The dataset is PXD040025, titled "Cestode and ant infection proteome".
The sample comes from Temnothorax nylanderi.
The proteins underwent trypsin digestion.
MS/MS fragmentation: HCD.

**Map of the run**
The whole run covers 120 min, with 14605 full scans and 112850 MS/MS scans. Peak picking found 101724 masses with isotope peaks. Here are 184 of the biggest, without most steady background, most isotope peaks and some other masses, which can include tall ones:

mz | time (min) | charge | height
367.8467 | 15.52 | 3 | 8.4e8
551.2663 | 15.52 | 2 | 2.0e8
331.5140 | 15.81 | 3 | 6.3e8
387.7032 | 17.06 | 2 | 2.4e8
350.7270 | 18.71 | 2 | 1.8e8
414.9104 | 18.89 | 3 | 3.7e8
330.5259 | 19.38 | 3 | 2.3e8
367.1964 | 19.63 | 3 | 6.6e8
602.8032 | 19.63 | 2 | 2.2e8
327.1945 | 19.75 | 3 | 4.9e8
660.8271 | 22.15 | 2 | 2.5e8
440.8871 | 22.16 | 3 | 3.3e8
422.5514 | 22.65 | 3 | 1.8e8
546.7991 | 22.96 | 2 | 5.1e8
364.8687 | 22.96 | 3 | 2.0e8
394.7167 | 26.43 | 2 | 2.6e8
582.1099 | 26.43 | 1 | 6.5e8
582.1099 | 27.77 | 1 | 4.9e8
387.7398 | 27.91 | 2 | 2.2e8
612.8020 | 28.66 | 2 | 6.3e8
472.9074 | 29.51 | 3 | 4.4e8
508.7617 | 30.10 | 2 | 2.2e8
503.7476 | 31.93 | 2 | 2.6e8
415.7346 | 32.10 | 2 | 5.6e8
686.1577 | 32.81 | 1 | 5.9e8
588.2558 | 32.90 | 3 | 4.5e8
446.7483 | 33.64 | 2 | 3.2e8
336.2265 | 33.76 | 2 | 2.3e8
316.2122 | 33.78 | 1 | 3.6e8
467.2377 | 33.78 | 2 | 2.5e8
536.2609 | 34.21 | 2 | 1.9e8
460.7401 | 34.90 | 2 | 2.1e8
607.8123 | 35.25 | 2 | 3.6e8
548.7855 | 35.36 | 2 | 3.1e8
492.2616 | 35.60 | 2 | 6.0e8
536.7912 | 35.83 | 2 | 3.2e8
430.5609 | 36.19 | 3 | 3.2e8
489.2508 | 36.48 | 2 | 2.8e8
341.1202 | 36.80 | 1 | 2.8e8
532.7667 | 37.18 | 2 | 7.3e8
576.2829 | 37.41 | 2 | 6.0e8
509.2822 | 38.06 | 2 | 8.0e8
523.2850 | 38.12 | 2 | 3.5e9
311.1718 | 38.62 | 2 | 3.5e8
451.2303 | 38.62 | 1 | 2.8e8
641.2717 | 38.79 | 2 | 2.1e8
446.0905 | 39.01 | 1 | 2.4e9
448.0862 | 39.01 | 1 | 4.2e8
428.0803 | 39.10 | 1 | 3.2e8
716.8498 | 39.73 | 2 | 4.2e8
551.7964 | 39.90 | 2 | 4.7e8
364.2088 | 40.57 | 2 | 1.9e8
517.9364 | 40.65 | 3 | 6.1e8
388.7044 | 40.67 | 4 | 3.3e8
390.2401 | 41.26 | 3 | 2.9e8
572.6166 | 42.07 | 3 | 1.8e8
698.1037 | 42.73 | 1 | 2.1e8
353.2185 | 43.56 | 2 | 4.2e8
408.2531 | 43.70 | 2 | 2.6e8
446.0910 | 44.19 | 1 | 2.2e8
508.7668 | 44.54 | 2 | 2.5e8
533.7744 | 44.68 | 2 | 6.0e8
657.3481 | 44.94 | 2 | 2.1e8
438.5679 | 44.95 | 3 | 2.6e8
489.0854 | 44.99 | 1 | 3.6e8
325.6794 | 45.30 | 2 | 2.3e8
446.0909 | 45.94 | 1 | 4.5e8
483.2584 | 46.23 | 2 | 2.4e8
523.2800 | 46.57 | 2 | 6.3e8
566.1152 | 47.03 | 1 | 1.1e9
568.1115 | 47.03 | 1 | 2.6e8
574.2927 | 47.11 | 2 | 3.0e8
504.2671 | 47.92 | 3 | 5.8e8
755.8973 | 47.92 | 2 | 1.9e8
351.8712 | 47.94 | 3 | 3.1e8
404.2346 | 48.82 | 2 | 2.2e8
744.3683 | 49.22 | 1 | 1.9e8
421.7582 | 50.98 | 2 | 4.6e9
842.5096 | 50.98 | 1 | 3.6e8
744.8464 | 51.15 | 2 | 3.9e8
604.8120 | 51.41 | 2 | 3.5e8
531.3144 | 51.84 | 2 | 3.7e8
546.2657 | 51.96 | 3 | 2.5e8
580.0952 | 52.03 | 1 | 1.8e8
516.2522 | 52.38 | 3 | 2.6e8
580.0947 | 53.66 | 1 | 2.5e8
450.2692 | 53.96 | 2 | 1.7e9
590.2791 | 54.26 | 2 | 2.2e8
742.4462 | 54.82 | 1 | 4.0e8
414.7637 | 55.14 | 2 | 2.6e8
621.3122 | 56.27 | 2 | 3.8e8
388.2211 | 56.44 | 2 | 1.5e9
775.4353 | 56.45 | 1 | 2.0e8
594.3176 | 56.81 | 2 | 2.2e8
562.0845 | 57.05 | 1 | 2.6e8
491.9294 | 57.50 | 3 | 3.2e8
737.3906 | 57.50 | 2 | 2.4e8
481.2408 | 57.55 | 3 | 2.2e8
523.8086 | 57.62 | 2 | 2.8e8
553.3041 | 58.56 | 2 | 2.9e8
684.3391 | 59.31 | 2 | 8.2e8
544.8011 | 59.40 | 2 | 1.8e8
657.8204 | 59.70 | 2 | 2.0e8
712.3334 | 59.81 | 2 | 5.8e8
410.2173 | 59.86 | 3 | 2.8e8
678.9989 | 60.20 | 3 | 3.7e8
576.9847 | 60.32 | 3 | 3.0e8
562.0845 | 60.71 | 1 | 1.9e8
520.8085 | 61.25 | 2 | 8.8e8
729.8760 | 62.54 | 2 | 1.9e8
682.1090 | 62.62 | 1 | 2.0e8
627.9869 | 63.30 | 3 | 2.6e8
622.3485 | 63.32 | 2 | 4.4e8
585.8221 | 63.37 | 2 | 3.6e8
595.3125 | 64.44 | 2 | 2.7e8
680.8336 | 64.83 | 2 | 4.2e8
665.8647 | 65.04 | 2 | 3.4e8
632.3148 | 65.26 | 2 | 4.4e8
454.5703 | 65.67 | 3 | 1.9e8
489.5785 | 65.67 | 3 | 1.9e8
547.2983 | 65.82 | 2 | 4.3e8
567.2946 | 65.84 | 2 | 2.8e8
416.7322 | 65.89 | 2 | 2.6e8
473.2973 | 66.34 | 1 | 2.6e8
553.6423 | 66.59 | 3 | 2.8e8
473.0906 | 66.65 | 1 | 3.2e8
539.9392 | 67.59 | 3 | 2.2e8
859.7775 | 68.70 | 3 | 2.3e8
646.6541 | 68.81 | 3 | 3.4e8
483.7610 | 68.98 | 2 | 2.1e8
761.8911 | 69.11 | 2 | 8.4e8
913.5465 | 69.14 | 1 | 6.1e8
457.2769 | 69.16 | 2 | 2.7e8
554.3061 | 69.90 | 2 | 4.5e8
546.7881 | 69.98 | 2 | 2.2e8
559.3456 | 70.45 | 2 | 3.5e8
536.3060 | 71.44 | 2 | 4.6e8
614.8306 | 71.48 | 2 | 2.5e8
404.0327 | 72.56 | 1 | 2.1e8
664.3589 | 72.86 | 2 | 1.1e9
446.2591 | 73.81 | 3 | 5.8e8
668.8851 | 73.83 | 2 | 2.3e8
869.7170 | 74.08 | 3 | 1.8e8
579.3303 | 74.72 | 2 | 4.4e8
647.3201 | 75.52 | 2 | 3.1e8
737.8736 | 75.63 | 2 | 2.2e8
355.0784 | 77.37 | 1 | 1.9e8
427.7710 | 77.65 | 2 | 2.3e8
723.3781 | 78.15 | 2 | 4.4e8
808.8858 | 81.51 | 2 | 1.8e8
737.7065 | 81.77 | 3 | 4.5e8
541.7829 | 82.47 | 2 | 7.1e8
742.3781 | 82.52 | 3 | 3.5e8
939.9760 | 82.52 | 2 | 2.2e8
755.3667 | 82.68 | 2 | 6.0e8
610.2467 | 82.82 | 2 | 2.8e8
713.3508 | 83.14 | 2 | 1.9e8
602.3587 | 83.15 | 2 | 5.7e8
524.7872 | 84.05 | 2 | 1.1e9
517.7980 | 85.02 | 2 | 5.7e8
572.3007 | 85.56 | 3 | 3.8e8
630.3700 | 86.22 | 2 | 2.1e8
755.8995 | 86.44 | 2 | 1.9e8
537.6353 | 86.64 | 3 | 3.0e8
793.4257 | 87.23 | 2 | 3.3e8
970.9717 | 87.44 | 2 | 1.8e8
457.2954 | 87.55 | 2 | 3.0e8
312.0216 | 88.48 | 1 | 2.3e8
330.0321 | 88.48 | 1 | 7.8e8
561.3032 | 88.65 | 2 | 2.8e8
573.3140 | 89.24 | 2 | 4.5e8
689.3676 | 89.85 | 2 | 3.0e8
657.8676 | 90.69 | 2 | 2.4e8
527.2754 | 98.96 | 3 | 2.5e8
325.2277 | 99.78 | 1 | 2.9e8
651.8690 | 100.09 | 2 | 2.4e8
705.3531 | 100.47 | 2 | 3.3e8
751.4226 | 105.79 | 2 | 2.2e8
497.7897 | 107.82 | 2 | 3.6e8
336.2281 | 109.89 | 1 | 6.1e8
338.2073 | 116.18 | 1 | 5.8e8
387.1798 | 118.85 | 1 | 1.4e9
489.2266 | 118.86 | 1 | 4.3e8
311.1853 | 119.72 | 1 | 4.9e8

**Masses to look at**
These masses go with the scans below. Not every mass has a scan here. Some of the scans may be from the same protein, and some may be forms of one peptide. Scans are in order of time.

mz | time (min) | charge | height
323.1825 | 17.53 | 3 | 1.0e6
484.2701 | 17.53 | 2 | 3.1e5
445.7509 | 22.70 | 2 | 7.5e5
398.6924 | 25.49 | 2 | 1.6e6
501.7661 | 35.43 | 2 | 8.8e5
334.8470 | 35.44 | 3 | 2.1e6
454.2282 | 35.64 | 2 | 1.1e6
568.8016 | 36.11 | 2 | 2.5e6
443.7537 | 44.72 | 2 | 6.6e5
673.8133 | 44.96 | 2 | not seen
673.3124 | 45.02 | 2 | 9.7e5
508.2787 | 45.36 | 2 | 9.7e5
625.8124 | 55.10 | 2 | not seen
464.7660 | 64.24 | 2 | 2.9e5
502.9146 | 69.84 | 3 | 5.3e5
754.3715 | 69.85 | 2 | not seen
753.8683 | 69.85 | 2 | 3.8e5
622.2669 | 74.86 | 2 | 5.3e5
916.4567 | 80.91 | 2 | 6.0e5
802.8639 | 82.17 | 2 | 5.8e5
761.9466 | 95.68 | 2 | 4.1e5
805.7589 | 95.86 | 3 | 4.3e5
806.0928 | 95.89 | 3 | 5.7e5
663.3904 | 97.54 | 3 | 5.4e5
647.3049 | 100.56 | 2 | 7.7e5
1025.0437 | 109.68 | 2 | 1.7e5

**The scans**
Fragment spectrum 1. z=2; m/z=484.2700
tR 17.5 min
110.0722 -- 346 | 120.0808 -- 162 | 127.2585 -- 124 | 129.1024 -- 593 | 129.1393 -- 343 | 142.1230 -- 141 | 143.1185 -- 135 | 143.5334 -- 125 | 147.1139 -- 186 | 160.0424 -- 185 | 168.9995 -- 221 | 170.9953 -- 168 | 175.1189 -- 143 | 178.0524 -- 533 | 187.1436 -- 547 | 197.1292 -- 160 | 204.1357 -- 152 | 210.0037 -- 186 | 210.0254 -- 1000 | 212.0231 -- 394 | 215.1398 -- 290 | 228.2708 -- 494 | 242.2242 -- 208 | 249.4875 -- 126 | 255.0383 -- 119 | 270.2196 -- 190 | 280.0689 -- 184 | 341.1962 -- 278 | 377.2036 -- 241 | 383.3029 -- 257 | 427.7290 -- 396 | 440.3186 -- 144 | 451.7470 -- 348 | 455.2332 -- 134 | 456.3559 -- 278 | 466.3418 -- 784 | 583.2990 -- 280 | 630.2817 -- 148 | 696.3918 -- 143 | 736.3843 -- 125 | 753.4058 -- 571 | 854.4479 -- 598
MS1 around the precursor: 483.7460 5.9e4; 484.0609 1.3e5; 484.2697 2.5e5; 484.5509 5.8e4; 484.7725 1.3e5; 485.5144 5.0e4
Fragment ions: 147.1139 (y1) | 204.1357 (y2) | 341.1962 (y3) | 455.2332 (y4) | 583.2990 (y5) | 696.3918 (y6) | 753.4058 (y7) | 377.2036 (y7++) | 854.4479 (y8) | 427.7290 (y8++) | 215.1398 (b2) | 129.1024 (y1-H2O) | 736.3843 (y7-NH3) | 197.1292 (b2-H2O) | 187.1436 (a2) | 110.0722 (Imm-H)
Candidate peptides:
1. ITGIQNHGK (99%)
From: T-complex protein 1 subunit delta (LOC112457478, A0A6J1Q620, Temnothorax curvispinosus)

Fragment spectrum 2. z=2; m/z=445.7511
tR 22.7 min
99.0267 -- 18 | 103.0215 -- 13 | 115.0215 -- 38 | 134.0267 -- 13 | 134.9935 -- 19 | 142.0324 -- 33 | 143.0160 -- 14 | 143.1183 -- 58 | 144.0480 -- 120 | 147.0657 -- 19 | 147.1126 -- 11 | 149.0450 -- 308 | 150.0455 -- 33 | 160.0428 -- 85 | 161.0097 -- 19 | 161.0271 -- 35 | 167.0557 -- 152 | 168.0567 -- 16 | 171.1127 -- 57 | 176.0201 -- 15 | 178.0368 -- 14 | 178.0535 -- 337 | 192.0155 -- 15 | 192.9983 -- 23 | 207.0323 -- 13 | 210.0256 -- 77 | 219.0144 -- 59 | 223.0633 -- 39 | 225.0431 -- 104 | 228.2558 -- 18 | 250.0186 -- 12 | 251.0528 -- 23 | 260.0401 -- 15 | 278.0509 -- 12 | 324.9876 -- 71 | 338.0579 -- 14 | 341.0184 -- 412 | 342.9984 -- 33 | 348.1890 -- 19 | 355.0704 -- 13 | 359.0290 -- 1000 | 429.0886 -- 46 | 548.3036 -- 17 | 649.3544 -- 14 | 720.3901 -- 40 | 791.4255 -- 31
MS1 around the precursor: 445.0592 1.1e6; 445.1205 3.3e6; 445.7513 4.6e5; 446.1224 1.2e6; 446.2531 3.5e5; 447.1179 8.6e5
Fragment ions: 147.1126 (y1) | 348.1890 (y3) | 548.3036 (y5) | 649.3544 (y6) | 720.3901 (y7) | 791.4255 (y8) | 171.1127 (b2) | 143.1183 (a2)
Candidate peptides:
1. VAATSLNSK (90%)
From: T-complex protein 1 subunit delta (LOC112457478, A0A6J1Q620, Temnothorax curvispinosus)

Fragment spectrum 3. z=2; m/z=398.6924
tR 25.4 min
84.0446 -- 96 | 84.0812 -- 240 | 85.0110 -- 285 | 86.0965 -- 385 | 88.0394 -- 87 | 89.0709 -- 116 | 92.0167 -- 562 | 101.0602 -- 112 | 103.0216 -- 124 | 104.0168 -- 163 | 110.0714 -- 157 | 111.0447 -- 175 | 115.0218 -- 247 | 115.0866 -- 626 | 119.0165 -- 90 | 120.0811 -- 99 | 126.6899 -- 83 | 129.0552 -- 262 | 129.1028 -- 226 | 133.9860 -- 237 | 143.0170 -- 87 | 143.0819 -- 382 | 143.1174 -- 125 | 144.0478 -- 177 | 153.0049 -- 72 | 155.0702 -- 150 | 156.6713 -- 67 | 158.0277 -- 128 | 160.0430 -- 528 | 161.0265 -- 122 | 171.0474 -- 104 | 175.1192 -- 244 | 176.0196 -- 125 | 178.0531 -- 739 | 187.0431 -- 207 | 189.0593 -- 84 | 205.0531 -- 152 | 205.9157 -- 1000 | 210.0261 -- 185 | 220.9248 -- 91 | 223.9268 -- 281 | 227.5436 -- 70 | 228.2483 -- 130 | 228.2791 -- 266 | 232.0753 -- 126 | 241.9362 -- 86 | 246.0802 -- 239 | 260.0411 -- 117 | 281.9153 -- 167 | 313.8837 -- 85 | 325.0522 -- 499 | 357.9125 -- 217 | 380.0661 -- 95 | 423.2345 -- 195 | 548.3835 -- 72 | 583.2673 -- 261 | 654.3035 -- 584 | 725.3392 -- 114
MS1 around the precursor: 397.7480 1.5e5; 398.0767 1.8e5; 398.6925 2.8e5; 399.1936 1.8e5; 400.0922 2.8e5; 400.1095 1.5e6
Fragment ions: 175.1192 (y1) | 423.2345 (y3) | 583.2673 (y4) | 654.3035 (y5) | 725.3392 (y6) | 143.0819 (b2) | 115.0866 (a2) | 120.0811 (Imm-F)
Candidate peptides:
1. AAAC[Carbamidomethyl]FTR (99%)
From: Proteasome subunit beta (LOC112464893, A0A6J1R4N5, Temnothorax curvispinosus)

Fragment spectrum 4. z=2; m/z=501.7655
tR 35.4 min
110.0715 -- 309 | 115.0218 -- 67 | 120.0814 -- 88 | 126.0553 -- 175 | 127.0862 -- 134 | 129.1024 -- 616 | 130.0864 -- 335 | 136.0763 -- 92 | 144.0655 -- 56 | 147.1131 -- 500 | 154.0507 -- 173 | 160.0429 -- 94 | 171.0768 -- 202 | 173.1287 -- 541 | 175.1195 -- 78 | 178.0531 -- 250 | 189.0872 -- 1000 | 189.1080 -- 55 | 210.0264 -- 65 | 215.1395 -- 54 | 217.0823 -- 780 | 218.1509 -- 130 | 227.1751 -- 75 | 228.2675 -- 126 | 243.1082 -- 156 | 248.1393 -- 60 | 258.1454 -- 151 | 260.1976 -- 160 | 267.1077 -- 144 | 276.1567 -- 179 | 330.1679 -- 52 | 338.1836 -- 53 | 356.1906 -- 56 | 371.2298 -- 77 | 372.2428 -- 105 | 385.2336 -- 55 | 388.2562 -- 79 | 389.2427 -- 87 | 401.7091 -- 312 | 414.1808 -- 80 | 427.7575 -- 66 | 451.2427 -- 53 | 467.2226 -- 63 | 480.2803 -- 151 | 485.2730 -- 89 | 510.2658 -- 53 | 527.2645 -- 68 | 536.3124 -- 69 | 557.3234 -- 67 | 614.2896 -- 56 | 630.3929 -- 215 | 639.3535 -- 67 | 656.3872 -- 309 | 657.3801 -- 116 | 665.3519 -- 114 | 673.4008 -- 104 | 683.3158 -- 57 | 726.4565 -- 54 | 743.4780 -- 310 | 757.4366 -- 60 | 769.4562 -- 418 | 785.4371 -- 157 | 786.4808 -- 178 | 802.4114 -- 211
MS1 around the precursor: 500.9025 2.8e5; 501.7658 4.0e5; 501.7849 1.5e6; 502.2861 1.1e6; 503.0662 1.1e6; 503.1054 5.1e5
Fragment ions: 147.1131 (y1) | 276.1567 (y2) | 389.2427 (y3) | 536.3124 (y4) | 665.3519 (y5) | 802.4114 (y6) | 401.7091 (y6++) | 451.2427 (y7++) | 338.1836 (b3) | 467.2226 (b4) | 614.2896 (b5) | 129.1024 (y1-H2O) | 130.0864 (y1-NH3) | 258.1454 (y2-H2O) | 371.2298 (y3-H2O) | 173.1287 (a2) | 414.1808 (int HEF) | 527.2645 (int HEFL) | 110.0715 (Imm-H) | 120.0814 (Imm-F)
Candidate peptides:
1. TVHEFLEK (99%)
From: Proteasome subunit alpha type (LOC112464418, A0A6J1R2Y0, Temnothorax curvispinosus)

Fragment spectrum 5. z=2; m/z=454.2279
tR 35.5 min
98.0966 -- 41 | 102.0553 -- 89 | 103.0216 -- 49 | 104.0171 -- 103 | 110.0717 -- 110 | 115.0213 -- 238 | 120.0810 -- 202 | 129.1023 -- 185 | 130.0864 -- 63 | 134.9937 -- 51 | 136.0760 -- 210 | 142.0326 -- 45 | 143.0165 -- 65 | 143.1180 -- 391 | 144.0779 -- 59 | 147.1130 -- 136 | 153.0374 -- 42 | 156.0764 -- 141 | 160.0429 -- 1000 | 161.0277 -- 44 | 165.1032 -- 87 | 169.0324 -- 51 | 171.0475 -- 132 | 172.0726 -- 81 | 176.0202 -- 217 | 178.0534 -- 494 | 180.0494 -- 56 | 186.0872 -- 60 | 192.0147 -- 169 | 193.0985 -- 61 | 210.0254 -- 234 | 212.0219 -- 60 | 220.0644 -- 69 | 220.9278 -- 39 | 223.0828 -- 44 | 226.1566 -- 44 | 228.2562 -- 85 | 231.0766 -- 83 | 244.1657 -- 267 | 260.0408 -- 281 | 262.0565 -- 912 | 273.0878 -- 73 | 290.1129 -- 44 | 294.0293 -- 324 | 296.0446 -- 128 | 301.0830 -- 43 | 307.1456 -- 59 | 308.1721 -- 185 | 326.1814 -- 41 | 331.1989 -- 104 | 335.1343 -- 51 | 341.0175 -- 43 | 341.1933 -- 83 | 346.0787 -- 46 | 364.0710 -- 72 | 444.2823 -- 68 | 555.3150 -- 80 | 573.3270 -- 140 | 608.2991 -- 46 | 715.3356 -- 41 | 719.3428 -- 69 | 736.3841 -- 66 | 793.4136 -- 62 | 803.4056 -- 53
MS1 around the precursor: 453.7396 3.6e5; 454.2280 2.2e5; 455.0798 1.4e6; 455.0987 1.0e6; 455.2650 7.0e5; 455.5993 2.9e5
Fragment ions: 147.1130 (y1) | 244.1657 (y2) | 331.1989 (y3) | 444.2823 (y4) | 573.3270 (y5) | 736.3841 (y6) | 793.4136 (y7) | 172.0726 (b2) | 335.1343 (b3) | 129.1023 (y1-H2O) | 130.0864 (y1-NH3) | 226.1566 (y2-H2O) | 555.3150 (y5-H2O) | 144.0779 (a2) | 307.1456 (a3) | 102.0553 (Imm-E) | 136.0760 (Imm-Y)
Candidate peptides:
1. NGYELSPK (90%)
From: Proteasome subunit beta (LOC112464893, A0A6J1R4N5, Temnothorax curvispinosus)

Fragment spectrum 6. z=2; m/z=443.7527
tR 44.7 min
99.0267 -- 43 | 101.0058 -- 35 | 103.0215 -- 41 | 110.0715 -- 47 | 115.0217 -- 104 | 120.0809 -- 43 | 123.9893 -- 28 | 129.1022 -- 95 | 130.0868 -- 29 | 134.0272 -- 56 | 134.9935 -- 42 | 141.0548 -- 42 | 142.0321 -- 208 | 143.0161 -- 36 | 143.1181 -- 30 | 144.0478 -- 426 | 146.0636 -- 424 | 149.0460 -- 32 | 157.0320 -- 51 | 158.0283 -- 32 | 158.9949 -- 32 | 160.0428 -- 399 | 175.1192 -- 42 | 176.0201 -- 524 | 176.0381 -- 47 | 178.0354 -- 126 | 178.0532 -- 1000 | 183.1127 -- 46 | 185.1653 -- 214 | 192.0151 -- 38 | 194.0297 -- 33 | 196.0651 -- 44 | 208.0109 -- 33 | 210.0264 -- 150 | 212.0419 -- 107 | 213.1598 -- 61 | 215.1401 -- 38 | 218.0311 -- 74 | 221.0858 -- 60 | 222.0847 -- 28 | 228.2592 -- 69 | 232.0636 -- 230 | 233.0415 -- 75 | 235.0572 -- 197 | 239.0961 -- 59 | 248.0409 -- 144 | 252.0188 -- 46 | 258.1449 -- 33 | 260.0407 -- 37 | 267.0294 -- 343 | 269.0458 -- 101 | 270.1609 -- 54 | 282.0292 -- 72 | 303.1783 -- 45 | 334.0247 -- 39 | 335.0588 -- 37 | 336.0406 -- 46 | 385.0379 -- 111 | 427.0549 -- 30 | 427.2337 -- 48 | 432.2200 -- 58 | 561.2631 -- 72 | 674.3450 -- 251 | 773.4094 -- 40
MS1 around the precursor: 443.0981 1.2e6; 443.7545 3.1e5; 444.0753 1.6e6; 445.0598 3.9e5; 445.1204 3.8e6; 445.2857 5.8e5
Fragment ions: 175.1192 (y1) | 303.1783 (y3) | 432.2200 (y4) | 561.2631 (y5) | 674.3450 (y6) | 773.4094 (y7) | 213.1598 (b2) | 185.1653 (a2)
Candidate peptides:
1. LVLEEAGR (90%)
From: T-complex protein 1 subunit delta (LOC112457478, A0A6J1Q620, Temnothorax curvispinosus)

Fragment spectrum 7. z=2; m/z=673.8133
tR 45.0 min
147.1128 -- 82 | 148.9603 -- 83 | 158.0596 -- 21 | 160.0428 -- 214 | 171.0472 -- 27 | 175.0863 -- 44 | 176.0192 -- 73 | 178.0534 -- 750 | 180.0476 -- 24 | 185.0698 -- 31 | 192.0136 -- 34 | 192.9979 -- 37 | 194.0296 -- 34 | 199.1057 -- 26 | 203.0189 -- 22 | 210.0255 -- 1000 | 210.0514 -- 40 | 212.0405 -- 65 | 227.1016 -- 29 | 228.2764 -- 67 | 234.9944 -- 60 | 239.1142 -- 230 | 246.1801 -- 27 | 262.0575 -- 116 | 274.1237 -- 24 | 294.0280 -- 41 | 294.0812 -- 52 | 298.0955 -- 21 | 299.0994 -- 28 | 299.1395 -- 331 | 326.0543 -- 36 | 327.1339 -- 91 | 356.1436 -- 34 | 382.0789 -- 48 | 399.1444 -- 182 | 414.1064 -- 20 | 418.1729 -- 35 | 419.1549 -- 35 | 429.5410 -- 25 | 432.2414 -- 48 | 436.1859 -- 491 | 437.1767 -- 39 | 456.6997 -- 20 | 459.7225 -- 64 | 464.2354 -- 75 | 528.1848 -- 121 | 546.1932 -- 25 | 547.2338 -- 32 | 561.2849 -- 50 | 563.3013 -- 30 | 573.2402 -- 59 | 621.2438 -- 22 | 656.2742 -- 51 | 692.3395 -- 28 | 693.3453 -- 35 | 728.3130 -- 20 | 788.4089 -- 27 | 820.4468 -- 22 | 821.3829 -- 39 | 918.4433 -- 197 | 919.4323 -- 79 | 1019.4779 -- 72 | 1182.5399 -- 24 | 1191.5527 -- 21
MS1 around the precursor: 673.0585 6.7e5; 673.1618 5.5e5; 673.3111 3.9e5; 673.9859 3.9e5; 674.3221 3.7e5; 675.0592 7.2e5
Fragment ions: 147.1128 (y1) | 464.2354 (y4) | 563.3013 (y5) | 692.3395 (y6) | 821.3829 (y7) | 918.4433 (y8) | 459.7225 (y8++) | 1019.4779 (y9) | 1182.5399 (y10) | 327.1339 (b2) | 299.1395 (a2) | 693.3453 (y6 isotope)
Candidate peptides:
1. YYTPEEVSTEK picked at isotope +1 (99%)
From: Proteasome subunit alpha type (LOC112464418, A0A6J1R2Y0, Temnothorax curvispinosus)

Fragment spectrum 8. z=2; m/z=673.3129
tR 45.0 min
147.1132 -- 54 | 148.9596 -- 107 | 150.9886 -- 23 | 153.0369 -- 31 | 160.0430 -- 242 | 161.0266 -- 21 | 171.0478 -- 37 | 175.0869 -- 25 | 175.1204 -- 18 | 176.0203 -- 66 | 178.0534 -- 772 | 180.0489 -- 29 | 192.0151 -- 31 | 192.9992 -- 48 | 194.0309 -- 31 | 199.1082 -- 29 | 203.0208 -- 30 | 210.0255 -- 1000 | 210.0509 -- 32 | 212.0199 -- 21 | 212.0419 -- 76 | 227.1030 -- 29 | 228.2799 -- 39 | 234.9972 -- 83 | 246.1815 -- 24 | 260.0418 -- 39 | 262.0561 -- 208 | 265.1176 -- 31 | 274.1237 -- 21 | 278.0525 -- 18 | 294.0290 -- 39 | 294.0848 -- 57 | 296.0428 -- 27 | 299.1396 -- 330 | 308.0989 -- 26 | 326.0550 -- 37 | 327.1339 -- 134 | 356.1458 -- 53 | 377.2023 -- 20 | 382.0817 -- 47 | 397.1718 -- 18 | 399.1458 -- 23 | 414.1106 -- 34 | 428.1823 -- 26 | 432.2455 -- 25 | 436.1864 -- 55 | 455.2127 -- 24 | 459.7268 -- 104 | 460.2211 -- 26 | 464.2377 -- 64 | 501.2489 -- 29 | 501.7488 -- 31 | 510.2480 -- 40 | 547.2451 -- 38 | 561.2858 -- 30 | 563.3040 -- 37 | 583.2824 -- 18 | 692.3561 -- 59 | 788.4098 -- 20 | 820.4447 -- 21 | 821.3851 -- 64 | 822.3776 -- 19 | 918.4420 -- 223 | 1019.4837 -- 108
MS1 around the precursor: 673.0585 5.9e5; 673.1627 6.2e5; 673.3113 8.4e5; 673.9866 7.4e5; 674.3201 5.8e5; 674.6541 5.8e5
Fragment ions: 147.1132 (y1) | 377.2023 (y3) | 464.2377 (y4) | 563.3040 (y5) | 692.3561 (y6) | 821.3851 (y7) | 918.4420 (y8) | 459.7268 (y8++) | 1019.4837 (y9) | 510.2480 (y9++) | 327.1339 (b2) | 428.1823 (b3) | 501.2489 (y9-H2O++) | 299.1396 (a2) | 356.1458 (int PEE) | 455.2127 (int PEEV) | 501.7488 (y9-H2O++ isotope)
Candidate peptides:
1. YYTPEEVSTEK (99%)
From: Proteasome subunit alpha type (LOC112464418, A0A6J1R2Y0, Temnothorax curvispinosus)

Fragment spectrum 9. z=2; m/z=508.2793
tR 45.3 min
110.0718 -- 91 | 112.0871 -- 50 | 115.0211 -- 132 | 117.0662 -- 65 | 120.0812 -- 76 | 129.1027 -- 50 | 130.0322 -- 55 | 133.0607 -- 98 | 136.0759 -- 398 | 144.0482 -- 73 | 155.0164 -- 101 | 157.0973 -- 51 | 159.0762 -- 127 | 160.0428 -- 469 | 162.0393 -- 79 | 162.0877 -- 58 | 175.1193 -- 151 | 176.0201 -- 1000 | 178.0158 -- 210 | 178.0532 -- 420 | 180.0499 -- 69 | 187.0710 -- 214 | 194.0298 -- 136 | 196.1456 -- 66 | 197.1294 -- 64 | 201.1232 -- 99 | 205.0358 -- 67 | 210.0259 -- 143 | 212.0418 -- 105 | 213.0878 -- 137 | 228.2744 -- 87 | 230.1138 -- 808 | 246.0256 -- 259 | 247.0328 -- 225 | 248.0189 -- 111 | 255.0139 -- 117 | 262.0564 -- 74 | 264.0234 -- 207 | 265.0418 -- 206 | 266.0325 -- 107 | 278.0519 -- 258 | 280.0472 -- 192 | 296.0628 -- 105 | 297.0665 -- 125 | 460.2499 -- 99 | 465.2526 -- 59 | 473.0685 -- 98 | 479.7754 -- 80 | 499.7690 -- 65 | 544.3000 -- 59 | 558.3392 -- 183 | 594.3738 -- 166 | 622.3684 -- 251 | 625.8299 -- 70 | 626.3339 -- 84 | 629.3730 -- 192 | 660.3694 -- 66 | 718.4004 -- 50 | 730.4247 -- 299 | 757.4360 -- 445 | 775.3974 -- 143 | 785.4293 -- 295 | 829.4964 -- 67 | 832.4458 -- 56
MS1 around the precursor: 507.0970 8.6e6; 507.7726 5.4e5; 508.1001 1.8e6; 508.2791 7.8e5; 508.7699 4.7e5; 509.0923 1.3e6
Fragment ions: 175.1193 (y1) | 558.3392 (y5) | 629.3730 (y6) | 730.4247 (y7) | 829.4964 (y8) | 479.7754 (y9++) | 187.0710 (b2) | 159.0762 (a2) | 499.7690 (parent-NH3++) | 112.0871 (Imm-R-NH3)
Candidate peptides:
1. GEVTAGINVR (90%)
From: T-complex protein 1 subunit delta (LOC112457478, A0A6J1Q620, Temnothorax curvispinosus)

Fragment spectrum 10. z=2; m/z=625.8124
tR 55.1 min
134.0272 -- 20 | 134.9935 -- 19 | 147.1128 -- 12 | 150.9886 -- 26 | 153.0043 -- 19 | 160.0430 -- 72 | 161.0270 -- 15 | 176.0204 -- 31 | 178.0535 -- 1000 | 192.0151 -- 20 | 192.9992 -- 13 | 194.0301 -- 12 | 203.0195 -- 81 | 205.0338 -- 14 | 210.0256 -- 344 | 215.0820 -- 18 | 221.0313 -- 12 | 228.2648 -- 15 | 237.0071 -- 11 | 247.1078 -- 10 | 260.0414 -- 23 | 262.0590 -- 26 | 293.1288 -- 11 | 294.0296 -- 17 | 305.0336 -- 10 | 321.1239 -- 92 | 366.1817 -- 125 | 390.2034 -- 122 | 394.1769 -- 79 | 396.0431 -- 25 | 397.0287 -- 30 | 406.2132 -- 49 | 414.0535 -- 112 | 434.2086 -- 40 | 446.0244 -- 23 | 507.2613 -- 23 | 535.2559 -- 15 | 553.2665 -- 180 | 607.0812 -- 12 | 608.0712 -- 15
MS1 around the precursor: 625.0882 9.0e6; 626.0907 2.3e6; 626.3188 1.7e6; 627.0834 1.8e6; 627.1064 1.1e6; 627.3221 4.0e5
Fragment ions: no ion series assigned
Candidate peptides:
1. HPELFPEPER (50%)
2. something else (50%)
From: NADH dehydrogenase [ubiquinone] 1 subunit C2 (LOC112468073, A0A6J1RDK4, Temnothorax curvispinosus), if the peptide is right

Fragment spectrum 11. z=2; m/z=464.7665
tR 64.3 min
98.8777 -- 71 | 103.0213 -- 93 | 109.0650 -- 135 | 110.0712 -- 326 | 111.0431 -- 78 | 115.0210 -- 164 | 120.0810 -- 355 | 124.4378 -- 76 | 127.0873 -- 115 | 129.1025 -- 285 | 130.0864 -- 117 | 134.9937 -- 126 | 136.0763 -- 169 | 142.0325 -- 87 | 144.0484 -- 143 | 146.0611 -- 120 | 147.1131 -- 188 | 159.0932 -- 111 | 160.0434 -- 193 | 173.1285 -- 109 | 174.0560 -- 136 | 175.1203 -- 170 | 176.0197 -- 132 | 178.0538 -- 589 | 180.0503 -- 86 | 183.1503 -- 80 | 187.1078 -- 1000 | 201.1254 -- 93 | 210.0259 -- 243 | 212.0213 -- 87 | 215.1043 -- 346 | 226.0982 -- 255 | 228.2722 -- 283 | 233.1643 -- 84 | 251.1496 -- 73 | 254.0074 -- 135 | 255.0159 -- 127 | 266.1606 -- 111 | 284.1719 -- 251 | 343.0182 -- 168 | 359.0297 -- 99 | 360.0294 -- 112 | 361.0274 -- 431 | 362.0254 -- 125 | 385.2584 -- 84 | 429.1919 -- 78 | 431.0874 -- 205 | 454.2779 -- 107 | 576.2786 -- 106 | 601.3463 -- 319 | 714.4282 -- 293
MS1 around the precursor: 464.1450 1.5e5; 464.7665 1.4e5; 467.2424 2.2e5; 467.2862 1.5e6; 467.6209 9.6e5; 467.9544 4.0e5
Fragment ions: 147.1131 (y1) | 284.1719 (y2) | 454.2779 (y4) | 601.3463 (y5) | 714.4282 (y6) | 215.1043 (b2) | 129.1025 (y1-H2O) | 130.0864 (y1-NH3) | 266.1606 (y2-H2O) | 187.1078 (a2) | 110.0712 (Imm-H) | 120.0810 (Imm-F)
Candidate peptides:
1. DVLFGIHK (98%)
From: Protein kinase C and casein kinase substrate in neurons protein 1 isoform X1 (LOC112454321, A0A6J1PNV1, Temnothorax curvispinosus)

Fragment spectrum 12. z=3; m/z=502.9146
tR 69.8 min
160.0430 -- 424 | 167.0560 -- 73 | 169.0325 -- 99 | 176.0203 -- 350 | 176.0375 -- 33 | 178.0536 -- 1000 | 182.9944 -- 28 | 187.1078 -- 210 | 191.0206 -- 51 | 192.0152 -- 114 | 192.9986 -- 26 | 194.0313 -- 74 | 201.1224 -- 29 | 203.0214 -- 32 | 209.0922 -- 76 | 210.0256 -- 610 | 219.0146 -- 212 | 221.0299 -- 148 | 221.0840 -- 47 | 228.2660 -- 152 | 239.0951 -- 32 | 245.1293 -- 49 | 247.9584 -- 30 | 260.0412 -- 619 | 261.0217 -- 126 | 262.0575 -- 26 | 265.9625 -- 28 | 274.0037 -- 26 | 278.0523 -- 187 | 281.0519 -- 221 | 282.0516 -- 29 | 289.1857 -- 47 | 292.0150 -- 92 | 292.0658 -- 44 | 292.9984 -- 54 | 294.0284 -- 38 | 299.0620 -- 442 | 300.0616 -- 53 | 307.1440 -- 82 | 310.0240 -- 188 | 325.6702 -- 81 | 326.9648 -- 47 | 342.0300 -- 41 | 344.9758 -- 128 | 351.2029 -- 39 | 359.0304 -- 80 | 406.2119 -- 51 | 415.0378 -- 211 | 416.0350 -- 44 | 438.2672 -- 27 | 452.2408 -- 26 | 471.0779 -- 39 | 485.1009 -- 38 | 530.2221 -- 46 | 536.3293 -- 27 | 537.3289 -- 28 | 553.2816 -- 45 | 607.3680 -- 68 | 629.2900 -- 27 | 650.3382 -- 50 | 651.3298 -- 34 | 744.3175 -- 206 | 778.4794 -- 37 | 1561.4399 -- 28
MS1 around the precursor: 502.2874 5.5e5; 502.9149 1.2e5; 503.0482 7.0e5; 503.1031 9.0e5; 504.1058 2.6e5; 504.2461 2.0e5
Fragment ions: 307.1440 (y2) | 406.2119 (y3) | 553.2816 (y4) | 650.3382 (y5) | 325.6702 (y5++) | 629.2900 (b5) | 744.3175 (b6) | 187.1078 (a2)
Candidate peptides:
1. DVEREDIPFVC[Carbamidomethyl]K (90%)
From: T-complex protein 1 subunit delta (LOC112457478, A0A6J1Q620, Temnothorax curvispinosus)

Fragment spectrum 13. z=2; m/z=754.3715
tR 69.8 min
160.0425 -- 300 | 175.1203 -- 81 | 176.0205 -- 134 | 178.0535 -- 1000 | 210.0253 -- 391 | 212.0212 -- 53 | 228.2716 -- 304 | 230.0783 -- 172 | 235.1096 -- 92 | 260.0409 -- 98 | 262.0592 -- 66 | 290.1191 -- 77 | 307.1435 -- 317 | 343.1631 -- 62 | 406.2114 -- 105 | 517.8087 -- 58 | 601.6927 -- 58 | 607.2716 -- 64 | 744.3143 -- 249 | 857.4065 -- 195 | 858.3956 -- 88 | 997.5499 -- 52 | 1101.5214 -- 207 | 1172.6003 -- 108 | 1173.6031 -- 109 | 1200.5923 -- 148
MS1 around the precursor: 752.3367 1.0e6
Fragment ions: 307.1435 (y2) | 406.2114 (y3) | 744.3143 (b6) | 857.4065 (b7) | 1101.5214 (b9) | 1200.5923 (b10) | 290.1191 (y2-NH3) | 1172.6003 (a10) | 1173.6031 (a10 isotope)
Candidate peptides:
1. DVEREDIPFVC[Carbamidomethyl]K picked at isotope +1 (85%)
2. something else (15%)
From: T-complex protein 1 subunit delta (LOC112457478, A0A6J1Q620, Temnothorax curvispinosus)

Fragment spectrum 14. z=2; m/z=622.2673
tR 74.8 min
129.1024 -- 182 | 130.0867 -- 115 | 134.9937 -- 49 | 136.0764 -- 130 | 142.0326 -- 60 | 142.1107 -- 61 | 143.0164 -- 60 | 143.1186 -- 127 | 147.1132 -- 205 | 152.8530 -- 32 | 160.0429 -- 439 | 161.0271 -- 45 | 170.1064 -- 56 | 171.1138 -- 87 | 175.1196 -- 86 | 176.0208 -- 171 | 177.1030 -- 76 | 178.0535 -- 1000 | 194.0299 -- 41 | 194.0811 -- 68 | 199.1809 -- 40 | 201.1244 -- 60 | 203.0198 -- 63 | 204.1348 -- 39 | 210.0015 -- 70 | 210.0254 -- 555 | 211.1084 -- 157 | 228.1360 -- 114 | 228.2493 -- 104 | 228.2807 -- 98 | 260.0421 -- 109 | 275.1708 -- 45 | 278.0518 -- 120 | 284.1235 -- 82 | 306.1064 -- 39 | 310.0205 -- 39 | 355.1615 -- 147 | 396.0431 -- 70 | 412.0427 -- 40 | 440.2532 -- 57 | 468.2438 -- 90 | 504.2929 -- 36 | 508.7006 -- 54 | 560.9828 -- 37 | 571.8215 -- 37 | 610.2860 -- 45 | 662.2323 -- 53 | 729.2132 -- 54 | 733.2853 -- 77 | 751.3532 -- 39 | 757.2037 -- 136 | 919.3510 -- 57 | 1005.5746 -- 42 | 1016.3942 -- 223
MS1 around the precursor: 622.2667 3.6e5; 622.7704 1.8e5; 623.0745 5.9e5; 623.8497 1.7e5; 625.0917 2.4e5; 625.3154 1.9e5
Fragment ions: no ion series assigned
Candidate peptides: no confident match

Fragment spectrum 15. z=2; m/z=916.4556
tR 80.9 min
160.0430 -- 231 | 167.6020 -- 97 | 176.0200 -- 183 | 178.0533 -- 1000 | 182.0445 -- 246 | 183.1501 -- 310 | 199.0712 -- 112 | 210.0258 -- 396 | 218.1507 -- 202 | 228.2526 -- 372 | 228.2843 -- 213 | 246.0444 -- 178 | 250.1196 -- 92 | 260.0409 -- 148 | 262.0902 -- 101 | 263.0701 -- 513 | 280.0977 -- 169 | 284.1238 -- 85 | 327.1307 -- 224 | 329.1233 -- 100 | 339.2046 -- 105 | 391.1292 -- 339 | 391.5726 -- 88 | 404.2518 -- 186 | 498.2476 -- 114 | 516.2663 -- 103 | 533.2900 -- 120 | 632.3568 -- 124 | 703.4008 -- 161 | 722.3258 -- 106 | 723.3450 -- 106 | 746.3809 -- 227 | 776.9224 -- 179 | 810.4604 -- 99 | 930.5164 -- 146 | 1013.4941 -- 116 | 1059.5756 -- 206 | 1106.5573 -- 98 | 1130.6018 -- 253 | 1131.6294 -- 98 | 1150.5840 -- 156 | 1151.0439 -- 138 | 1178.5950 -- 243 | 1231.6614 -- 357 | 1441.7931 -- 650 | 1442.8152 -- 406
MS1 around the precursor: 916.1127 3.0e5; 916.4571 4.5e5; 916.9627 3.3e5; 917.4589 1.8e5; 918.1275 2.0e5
Fragment ions: 218.1507 (y2) | 404.2518 (y4) | 533.2900 (y5) | 632.3568 (y6) | 703.4008 (y7) | 930.5164 (y9) | 1059.5756 (y10) | 1130.6018 (y11) | 1231.6614 (y12) | 1441.7931 (y14) | 263.0701 (b2) | 391.1292 (b3) | 516.2663 (y5-NH3) | 776.9224 (y15-NH3++) | 199.0712 (b2-CH4SO) | 327.1307 (b3-CH4SO) | 339.2046 (int QPI)
Candidate peptides:
1. DM[Oxidation]QPITAENLAVESVAK (90%)
From: Proteasome subunit beta (LOC112464893, A0A6J1R4N5, Temnothorax curvispinosus)

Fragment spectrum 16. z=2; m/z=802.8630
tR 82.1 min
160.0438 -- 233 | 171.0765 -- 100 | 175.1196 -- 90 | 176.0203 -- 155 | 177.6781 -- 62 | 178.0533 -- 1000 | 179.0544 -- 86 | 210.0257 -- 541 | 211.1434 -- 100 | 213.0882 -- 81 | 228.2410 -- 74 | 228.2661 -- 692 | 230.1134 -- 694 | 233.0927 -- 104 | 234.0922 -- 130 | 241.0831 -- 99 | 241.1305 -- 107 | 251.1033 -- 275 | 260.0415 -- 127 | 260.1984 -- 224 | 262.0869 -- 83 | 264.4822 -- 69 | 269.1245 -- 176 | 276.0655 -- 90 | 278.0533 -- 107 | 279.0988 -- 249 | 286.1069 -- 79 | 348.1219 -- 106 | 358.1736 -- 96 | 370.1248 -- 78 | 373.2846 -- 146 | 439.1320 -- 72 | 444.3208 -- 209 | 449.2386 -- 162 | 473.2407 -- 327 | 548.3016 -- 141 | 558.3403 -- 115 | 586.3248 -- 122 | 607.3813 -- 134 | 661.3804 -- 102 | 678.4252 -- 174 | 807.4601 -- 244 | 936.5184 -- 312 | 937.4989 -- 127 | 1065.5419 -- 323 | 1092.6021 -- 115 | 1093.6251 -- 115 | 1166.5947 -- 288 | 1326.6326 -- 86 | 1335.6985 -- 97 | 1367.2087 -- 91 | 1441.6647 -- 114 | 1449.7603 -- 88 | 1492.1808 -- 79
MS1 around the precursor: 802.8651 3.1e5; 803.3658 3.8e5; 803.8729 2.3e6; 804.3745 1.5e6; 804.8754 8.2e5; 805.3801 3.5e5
Fragment ions: 260.1984 (y2) | 373.2846 (y3) | 444.3208 (y4) | 607.3813 (y5) | 678.4252 (y6) | 807.4601 (y7) | 936.5184 (y8) | 1065.5419 (y9) | 1166.5947 (y10) | 1326.6326 (y11) | 1441.6647 (y12) | 279.0988 (b2) | 439.1320 (b3) | 661.3804 (y6-NH3) | 251.1033 (a2)
Candidate peptides:
1. YDC[Carbamidomethyl]TEEEAYALLK (99%)
From: Proteasome subunit beta (LOC112464893, A0A6J1R4N5, Temnothorax curvispinosus)

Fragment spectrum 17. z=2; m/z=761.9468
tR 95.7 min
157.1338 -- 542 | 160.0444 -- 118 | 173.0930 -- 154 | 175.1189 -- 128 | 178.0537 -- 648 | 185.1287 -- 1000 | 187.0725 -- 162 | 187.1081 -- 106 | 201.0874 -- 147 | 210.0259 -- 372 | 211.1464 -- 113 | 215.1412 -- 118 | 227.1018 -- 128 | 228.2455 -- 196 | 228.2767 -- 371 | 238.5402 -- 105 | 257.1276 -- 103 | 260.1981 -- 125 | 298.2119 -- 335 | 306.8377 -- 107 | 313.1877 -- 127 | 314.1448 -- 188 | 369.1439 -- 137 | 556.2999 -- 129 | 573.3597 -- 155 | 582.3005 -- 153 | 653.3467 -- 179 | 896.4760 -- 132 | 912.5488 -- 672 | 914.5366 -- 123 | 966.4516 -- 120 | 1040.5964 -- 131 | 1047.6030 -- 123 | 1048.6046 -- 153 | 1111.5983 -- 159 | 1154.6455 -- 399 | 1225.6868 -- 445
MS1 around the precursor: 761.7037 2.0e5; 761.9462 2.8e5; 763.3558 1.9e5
Fragment ions: 260.1981 (y2) | 573.3597 (y5) | 912.5488 (y8) | 1040.5964 (y10) | 1154.6455 (y12) | 1225.6868 (y13) | 185.1287 (b2) | 298.2119 (b3) | 157.1338 (a2) | 227.1018 (int PE)
Candidate peptides:
1. ALIAGGGAPEIELAIK (90%)
From: T-complex protein 1 subunit delta (LOC112457478, A0A6J1Q620, Temnothorax curvispinosus)

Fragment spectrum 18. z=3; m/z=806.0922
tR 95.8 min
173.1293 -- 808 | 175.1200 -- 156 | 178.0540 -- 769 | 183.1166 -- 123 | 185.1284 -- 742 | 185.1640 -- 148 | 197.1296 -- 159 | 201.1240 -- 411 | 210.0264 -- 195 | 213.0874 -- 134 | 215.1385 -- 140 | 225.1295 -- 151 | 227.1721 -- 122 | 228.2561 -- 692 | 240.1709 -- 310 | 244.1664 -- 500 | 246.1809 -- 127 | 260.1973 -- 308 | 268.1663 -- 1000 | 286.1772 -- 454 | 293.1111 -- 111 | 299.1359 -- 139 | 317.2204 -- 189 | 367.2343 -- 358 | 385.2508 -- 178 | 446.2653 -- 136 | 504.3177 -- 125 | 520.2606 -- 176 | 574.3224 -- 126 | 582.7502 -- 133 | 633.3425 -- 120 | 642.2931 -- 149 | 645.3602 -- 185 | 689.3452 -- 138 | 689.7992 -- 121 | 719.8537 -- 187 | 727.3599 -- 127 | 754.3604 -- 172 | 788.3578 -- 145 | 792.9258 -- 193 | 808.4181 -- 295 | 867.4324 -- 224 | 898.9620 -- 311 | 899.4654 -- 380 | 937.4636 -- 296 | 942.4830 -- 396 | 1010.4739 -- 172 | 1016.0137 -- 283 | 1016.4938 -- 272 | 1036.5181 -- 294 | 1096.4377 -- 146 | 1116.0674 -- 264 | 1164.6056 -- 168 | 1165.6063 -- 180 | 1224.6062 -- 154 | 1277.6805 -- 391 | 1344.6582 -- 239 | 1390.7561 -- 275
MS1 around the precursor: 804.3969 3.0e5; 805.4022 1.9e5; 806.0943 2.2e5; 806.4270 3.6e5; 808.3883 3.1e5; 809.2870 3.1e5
Fragment ions: 246.1809 (y2) | 317.2204 (y3) | 446.2653 (y4) | 574.3224 (y5) | 645.3602 (y6) | 808.4181 (y7) | 937.4636 (y8) | 1036.5181 (y9) | 1164.6056 (y10) | 1277.6805 (y11) | 1390.7561 (y12) | 792.9258 (y14++) | 898.9620 (y16++) | 942.4830 (y17++) | 1016.0137 (y18++) | 1116.0674 (y20++) | 185.1284 (b2) | 286.1772 (b3) | 385.2508 (b4) | 268.1663 (b3-H2O) | 367.2343 (b4-H2O) | 173.1293 (int TV-CO) | 197.1296 (int IT-H2O) | 201.1240 (int TV) | 213.0874 (int PD) | 215.1385 (int IT) | 633.3425 (int PDGHLL) | 899.4654 (y16++ isotope) | 1165.6063 (y10 isotope)
Candidate peptides:
1. AITVFSPDGHLLQVEYAQEAVK picked at isotope +1 (99%)
From: Proteasome subunit alpha type (LOC112464418, A0A6J1R2Y0, Temnothorax curvispinosus)

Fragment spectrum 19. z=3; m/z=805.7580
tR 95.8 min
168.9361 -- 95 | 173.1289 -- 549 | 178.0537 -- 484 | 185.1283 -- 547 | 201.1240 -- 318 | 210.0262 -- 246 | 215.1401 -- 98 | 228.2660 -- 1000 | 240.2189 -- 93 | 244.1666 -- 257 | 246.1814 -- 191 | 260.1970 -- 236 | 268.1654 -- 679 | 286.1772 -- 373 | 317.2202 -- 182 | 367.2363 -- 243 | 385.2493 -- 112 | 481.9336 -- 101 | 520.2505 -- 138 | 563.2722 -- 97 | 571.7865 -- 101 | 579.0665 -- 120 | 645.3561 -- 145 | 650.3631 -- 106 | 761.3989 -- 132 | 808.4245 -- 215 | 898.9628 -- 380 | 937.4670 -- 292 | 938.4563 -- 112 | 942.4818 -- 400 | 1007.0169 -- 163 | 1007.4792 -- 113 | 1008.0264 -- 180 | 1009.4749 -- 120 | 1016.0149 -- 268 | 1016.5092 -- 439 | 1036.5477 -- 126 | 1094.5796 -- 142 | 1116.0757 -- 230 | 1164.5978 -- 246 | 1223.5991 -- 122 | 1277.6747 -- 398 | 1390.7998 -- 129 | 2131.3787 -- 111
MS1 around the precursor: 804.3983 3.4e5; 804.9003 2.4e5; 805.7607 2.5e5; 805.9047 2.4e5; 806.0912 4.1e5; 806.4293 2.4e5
Fragment ions: 246.1814 (y2) | 317.2202 (y3) | 645.3561 (y6) | 808.4245 (y7) | 937.4670 (y8) | 1036.5477 (y9) | 1164.5978 (y10) | 1277.6747 (y11) | 898.9628 (y16++) | 942.4818 (y17++) | 1016.0149 (y18++) | 1116.0757 (y20++) | 185.1283 (b2) | 286.1772 (b3) | 385.2493 (b4) | 1007.0169 (y18-H2O++) | 268.1654 (b3-H2O) | 367.2363 (b4-H2O) | 173.1289 (int TV-CO) | 201.1240 (int TV) | 215.1401 (int IT) | 520.2505 (int PDGHL) | 1016.5092 (y18++ isotope)
Candidate peptides:
1. AITVFSPDGHLLQVEYAQEAVK (99%)
From: Proteasome subunit alpha type (LOC112464418, A0A6J1R2Y0, Temnothorax curvispinosus)

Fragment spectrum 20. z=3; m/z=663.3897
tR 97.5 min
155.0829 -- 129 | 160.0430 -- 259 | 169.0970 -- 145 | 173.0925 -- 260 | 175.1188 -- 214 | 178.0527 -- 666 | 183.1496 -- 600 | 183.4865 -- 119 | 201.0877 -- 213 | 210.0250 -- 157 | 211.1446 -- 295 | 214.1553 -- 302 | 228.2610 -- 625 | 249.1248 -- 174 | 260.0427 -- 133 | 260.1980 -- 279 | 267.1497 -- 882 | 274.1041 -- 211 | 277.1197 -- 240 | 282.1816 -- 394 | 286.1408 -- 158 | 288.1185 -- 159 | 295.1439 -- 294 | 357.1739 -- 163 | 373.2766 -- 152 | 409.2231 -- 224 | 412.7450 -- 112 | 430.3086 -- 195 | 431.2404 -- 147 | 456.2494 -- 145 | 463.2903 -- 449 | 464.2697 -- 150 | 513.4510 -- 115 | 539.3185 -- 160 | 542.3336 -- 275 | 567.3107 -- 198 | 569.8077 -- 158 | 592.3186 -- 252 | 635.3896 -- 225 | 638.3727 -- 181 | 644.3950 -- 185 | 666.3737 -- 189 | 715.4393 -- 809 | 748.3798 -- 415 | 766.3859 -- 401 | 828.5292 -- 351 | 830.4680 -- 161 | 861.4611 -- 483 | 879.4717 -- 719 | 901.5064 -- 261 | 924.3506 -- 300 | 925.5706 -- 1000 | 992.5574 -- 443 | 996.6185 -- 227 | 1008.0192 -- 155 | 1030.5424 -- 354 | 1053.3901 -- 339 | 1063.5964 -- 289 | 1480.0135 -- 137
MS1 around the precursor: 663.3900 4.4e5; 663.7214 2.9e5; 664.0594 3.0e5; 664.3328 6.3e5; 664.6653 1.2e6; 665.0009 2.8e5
Fragment ions: 260.1980 (y2) | 430.3086 (y4) | 644.3950 (y6) | 715.4393 (y7) | 828.5292 (y8) | 925.5706 (y9) | 463.2903 (y9++) | 996.6185 (y10) | 464.2697 (b4) | 592.3186 (b5) | 766.3859 (b7) | 879.4717 (b8) | 992.5574 (b9) | 1063.5964 (b10) | 748.3798 (b7-H2O) | 861.4611 (b8-H2O) | 431.2404 (b8-H2O++) | 282.1816 (int LAP) | 286.1408 (int AVD)
Candidate peptides:
1. VVHQQSSLLAPLAVDAVLK (99%)
From: T-complex protein 1 subunit delta (LOC112457478, A0A6J1Q620, Temnothorax curvispinosus)

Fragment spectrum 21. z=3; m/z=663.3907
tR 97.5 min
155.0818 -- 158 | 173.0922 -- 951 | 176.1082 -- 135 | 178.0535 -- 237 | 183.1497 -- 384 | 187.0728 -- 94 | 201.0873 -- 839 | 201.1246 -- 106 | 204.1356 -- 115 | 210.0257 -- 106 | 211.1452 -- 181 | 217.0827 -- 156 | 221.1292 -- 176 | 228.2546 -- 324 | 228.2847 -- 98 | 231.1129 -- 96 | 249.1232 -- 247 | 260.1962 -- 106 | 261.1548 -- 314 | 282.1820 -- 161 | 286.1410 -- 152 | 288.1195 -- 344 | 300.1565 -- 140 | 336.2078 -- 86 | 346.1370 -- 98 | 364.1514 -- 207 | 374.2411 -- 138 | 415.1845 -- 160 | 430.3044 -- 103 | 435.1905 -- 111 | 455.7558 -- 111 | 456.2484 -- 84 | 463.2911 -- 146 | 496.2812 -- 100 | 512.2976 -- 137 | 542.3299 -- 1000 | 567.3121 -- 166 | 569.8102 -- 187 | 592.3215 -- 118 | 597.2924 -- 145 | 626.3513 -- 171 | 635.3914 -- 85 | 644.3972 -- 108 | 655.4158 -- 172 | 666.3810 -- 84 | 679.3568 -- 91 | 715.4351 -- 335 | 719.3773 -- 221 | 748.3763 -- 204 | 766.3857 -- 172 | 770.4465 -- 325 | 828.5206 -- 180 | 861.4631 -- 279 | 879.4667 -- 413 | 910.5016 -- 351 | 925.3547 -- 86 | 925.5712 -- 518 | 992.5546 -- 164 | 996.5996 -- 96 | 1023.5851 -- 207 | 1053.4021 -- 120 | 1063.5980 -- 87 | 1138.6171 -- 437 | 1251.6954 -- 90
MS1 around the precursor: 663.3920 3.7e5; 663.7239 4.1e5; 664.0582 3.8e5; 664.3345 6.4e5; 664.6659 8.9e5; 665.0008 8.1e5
Same precursor as scan 20 and at about the same time. Shared peaks include that scan's y2, y4, y6, y7, y8, y9, y9++ and y10.
Fragment ions: 260.1962 (y2) | 430.3044 (y4) | 644.3972 (y6) | 715.4351 (y7) | 828.5206 (y8) | 925.5712 (y9) | 463.2911 (y9++) | 996.5996 (y10) | 655.4158 (y13++) | 336.2078 (b3) | 592.3215 (b5) | 679.3568 (b6) | 766.3857 (b7) | 879.4667 (b8) | 992.5546 (b9) | 1063.5980 (b10) | 748.3763 (b7-H2O) | 861.4631 (b8-H2O) | 282.1820 (int LAP) | 286.1410 (int AVD) | 496.2812 (int PLAVD) | 567.3121 (int PLAVDA)
Candidate peptides:
1. VVHQQSSLLAPLAVDAVLK (99%)
From: T-complex protein 1 subunit delta (LOC112457478, A0A6J1Q620, Temnothorax curvispinosus)

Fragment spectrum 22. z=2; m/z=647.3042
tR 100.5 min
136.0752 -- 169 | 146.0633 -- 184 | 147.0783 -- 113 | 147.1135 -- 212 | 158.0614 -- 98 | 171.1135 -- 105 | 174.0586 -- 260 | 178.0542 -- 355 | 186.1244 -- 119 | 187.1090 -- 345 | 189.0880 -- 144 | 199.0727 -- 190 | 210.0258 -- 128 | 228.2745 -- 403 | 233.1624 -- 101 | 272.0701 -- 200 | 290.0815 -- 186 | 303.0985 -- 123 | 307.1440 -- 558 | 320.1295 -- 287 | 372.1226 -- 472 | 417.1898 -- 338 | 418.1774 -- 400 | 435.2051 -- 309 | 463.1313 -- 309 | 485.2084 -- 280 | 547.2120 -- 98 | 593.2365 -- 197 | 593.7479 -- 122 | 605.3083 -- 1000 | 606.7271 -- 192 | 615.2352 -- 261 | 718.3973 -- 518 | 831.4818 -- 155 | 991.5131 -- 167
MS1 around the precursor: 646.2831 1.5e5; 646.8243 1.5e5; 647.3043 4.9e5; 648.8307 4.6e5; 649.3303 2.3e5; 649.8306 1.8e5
Fragment ions: 147.1135 (y1) | 307.1440 (y2) | 435.2051 (y3) | 605.3083 (y5) | 718.3973 (y6) | 831.4818 (y7) | 991.5131 (y8) | 174.0586 (b1) | 303.0985 (b2) | 463.1313 (b3) | 417.1898 (y3-H2O) | 418.1774 (y3-NH3) | 146.0633 (a1) | 171.1135 (int IG) | 272.0701 (int EC[Carbamidomethyl]-H2O) | 290.0815 (int EC[Carbamidomethyl])
Candidate peptides:
1. [Acetyl]-MEC[Carbamidomethyl]LIGIQC[Carbamidomethyl]K (99%)
From: Proteasome subunit beta (LOC112464893, A0A6J1R4N5, Temnothorax curvispinosus)

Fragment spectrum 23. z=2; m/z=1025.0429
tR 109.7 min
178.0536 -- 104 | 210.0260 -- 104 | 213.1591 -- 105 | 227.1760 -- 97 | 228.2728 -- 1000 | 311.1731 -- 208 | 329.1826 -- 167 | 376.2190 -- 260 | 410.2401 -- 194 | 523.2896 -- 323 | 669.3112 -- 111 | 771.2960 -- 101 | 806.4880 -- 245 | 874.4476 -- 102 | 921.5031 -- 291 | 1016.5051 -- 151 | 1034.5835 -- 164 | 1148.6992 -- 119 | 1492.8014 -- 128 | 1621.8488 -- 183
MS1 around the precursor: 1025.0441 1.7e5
Fragment ions: 376.2190 (y3) | 523.2896 (y4) | 806.4880 (y7) | 921.5031 (y8) | 1034.5835 (y9) | 1492.8014 (y13) | 1621.8488 (y14) | 329.1826 (b4) | 311.1731 (b4-H2O) | 410.2401 (b5-H2O) | 227.1760 (int LI)
Candidate peptides:
1. LGGTVEDTELIDGLIFTQK (90%)
From: T-complex protein 1 subunit delta (LOC112457478, A0A6J1Q620, Temnothorax curvispinosus)

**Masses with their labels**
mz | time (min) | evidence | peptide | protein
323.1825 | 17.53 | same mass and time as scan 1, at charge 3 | ITGIQNHGK | T-complex protein 1 subunit delta (A0A6J1Q620)
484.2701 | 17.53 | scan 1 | ITGIQNHGK | T-complex protein 1 subunit delta (A0A6J1Q620)
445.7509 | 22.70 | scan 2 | VAATSLNSK | T-complex protein 1 subunit delta (A0A6J1Q620)
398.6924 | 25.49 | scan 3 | AAAC[Carbamidomethyl]FTR | Proteasome subunit beta (A0A6J1R4N5)
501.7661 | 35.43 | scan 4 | TVHEFLEK | Proteasome subunit alpha type (A0A6J1R2Y0)
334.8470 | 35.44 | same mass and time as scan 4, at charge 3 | TVHEFLEK | Proteasome subunit alpha type (A0A6J1R2Y0)
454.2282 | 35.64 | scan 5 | NGYELSPK | Proteasome subunit beta (A0A6J1R4N5)
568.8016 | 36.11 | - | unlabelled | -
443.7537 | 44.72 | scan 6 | LVLEEAGR | T-complex protein 1 subunit delta (A0A6J1Q620)
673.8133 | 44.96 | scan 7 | YYTPEEVSTEK picked at isotope +1 | Proteasome subunit alpha type (A0A6J1R2Y0)
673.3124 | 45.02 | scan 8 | YYTPEEVSTEK | Proteasome subunit alpha type (A0A6J1R2Y0)
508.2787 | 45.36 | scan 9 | GEVTAGINVR | T-complex protein 1 subunit delta (A0A6J1Q620)
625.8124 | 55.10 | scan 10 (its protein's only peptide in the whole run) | HPELFPEPER (uncertain) | NADH dehydrogenase [ubiquinone] 1 subunit C2 (A0A6J1RDK4), if the peptide is right (rests on one peptide)
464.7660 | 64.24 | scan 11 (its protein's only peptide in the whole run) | DVLFGIHK | Protein kinase C and casein kinase substrate in neurons protein 1 isoform X1 (A0A6J1PNV1) (rests on one peptide)
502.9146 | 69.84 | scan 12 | DVEREDIPFVC[Carbamidomethyl]K | T-complex protein 1 subunit delta (A0A6J1Q620)
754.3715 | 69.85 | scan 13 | DVEREDIPFVC[Carbamidomethyl]K picked at isotope +1 | T-complex protein 1 subunit delta (A0A6J1Q620)
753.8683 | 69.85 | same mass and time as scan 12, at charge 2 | DVEREDIPFVC[Carbamidomethyl]K | T-complex protein 1 subunit delta (A0A6J1Q620)
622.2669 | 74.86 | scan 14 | unlabelled | -
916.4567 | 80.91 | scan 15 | DM[Oxidation]QPITAENLAVESVAK | Proteasome subunit beta (A0A6J1R4N5)
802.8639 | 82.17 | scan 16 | YDC[Carbamidomethyl]TEEEAYALLK | Proteasome subunit beta (A0A6J1R4N5)
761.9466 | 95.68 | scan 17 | ALIAGGGAPEIELAIK | T-complex protein 1 subunit delta (A0A6J1Q620)
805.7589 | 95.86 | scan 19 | AITVFSPDGHLLQVEYAQEAVK | Proteasome subunit alpha type (A0A6J1R2Y0)
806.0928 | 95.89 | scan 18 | AITVFSPDGHLLQVEYAQEAVK picked at isotope +1 | Proteasome subunit alpha type (A0A6J1R2Y0)
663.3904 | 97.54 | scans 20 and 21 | VVHQQSSLLAPLAVDAVLK | T-complex protein 1 subunit delta (A0A6J1Q620)
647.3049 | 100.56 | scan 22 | [Acetyl]-MEC[Carbamidomethyl]LIGIQC[Carbamidomethyl]K | Proteasome subunit beta (A0A6J1R4N5)
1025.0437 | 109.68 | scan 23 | LGGTVEDTELIDGLIFTQK | T-complex protein 1 subunit delta (A0A6J1Q620)

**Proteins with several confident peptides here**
- Scans 1, 2, 6, 9, 12, 13, 17, 20, 21 and 23: 8 peptides of T-complex protein 1 subunit delta (LOC112457478, A0A6J1Q620, Temnothorax curvispinosus). These scans cover residues 168-195, 216-234, 330-341, 378-386, 398-405, 422-437 and 489-498 of its 542 residues.
- Scans 3, 5, 15, 16 and 22: 5 peptides of Proteasome subunit beta (LOC112464893, A0A6J1R4N5, Temnothorax curvispinosus). These scans cover residues 1-10, 71-85, 149-161 and 190-206 of its 207 residues.
- Scans 4, 7, 8, 18 and 19: 3 peptides of Proteasome subunit alpha type (LOC112464418, A0A6J1R2Y0, Temnothorax curvispinosus). These scans cover residues 8-29 and 169-187 of its 249 residues.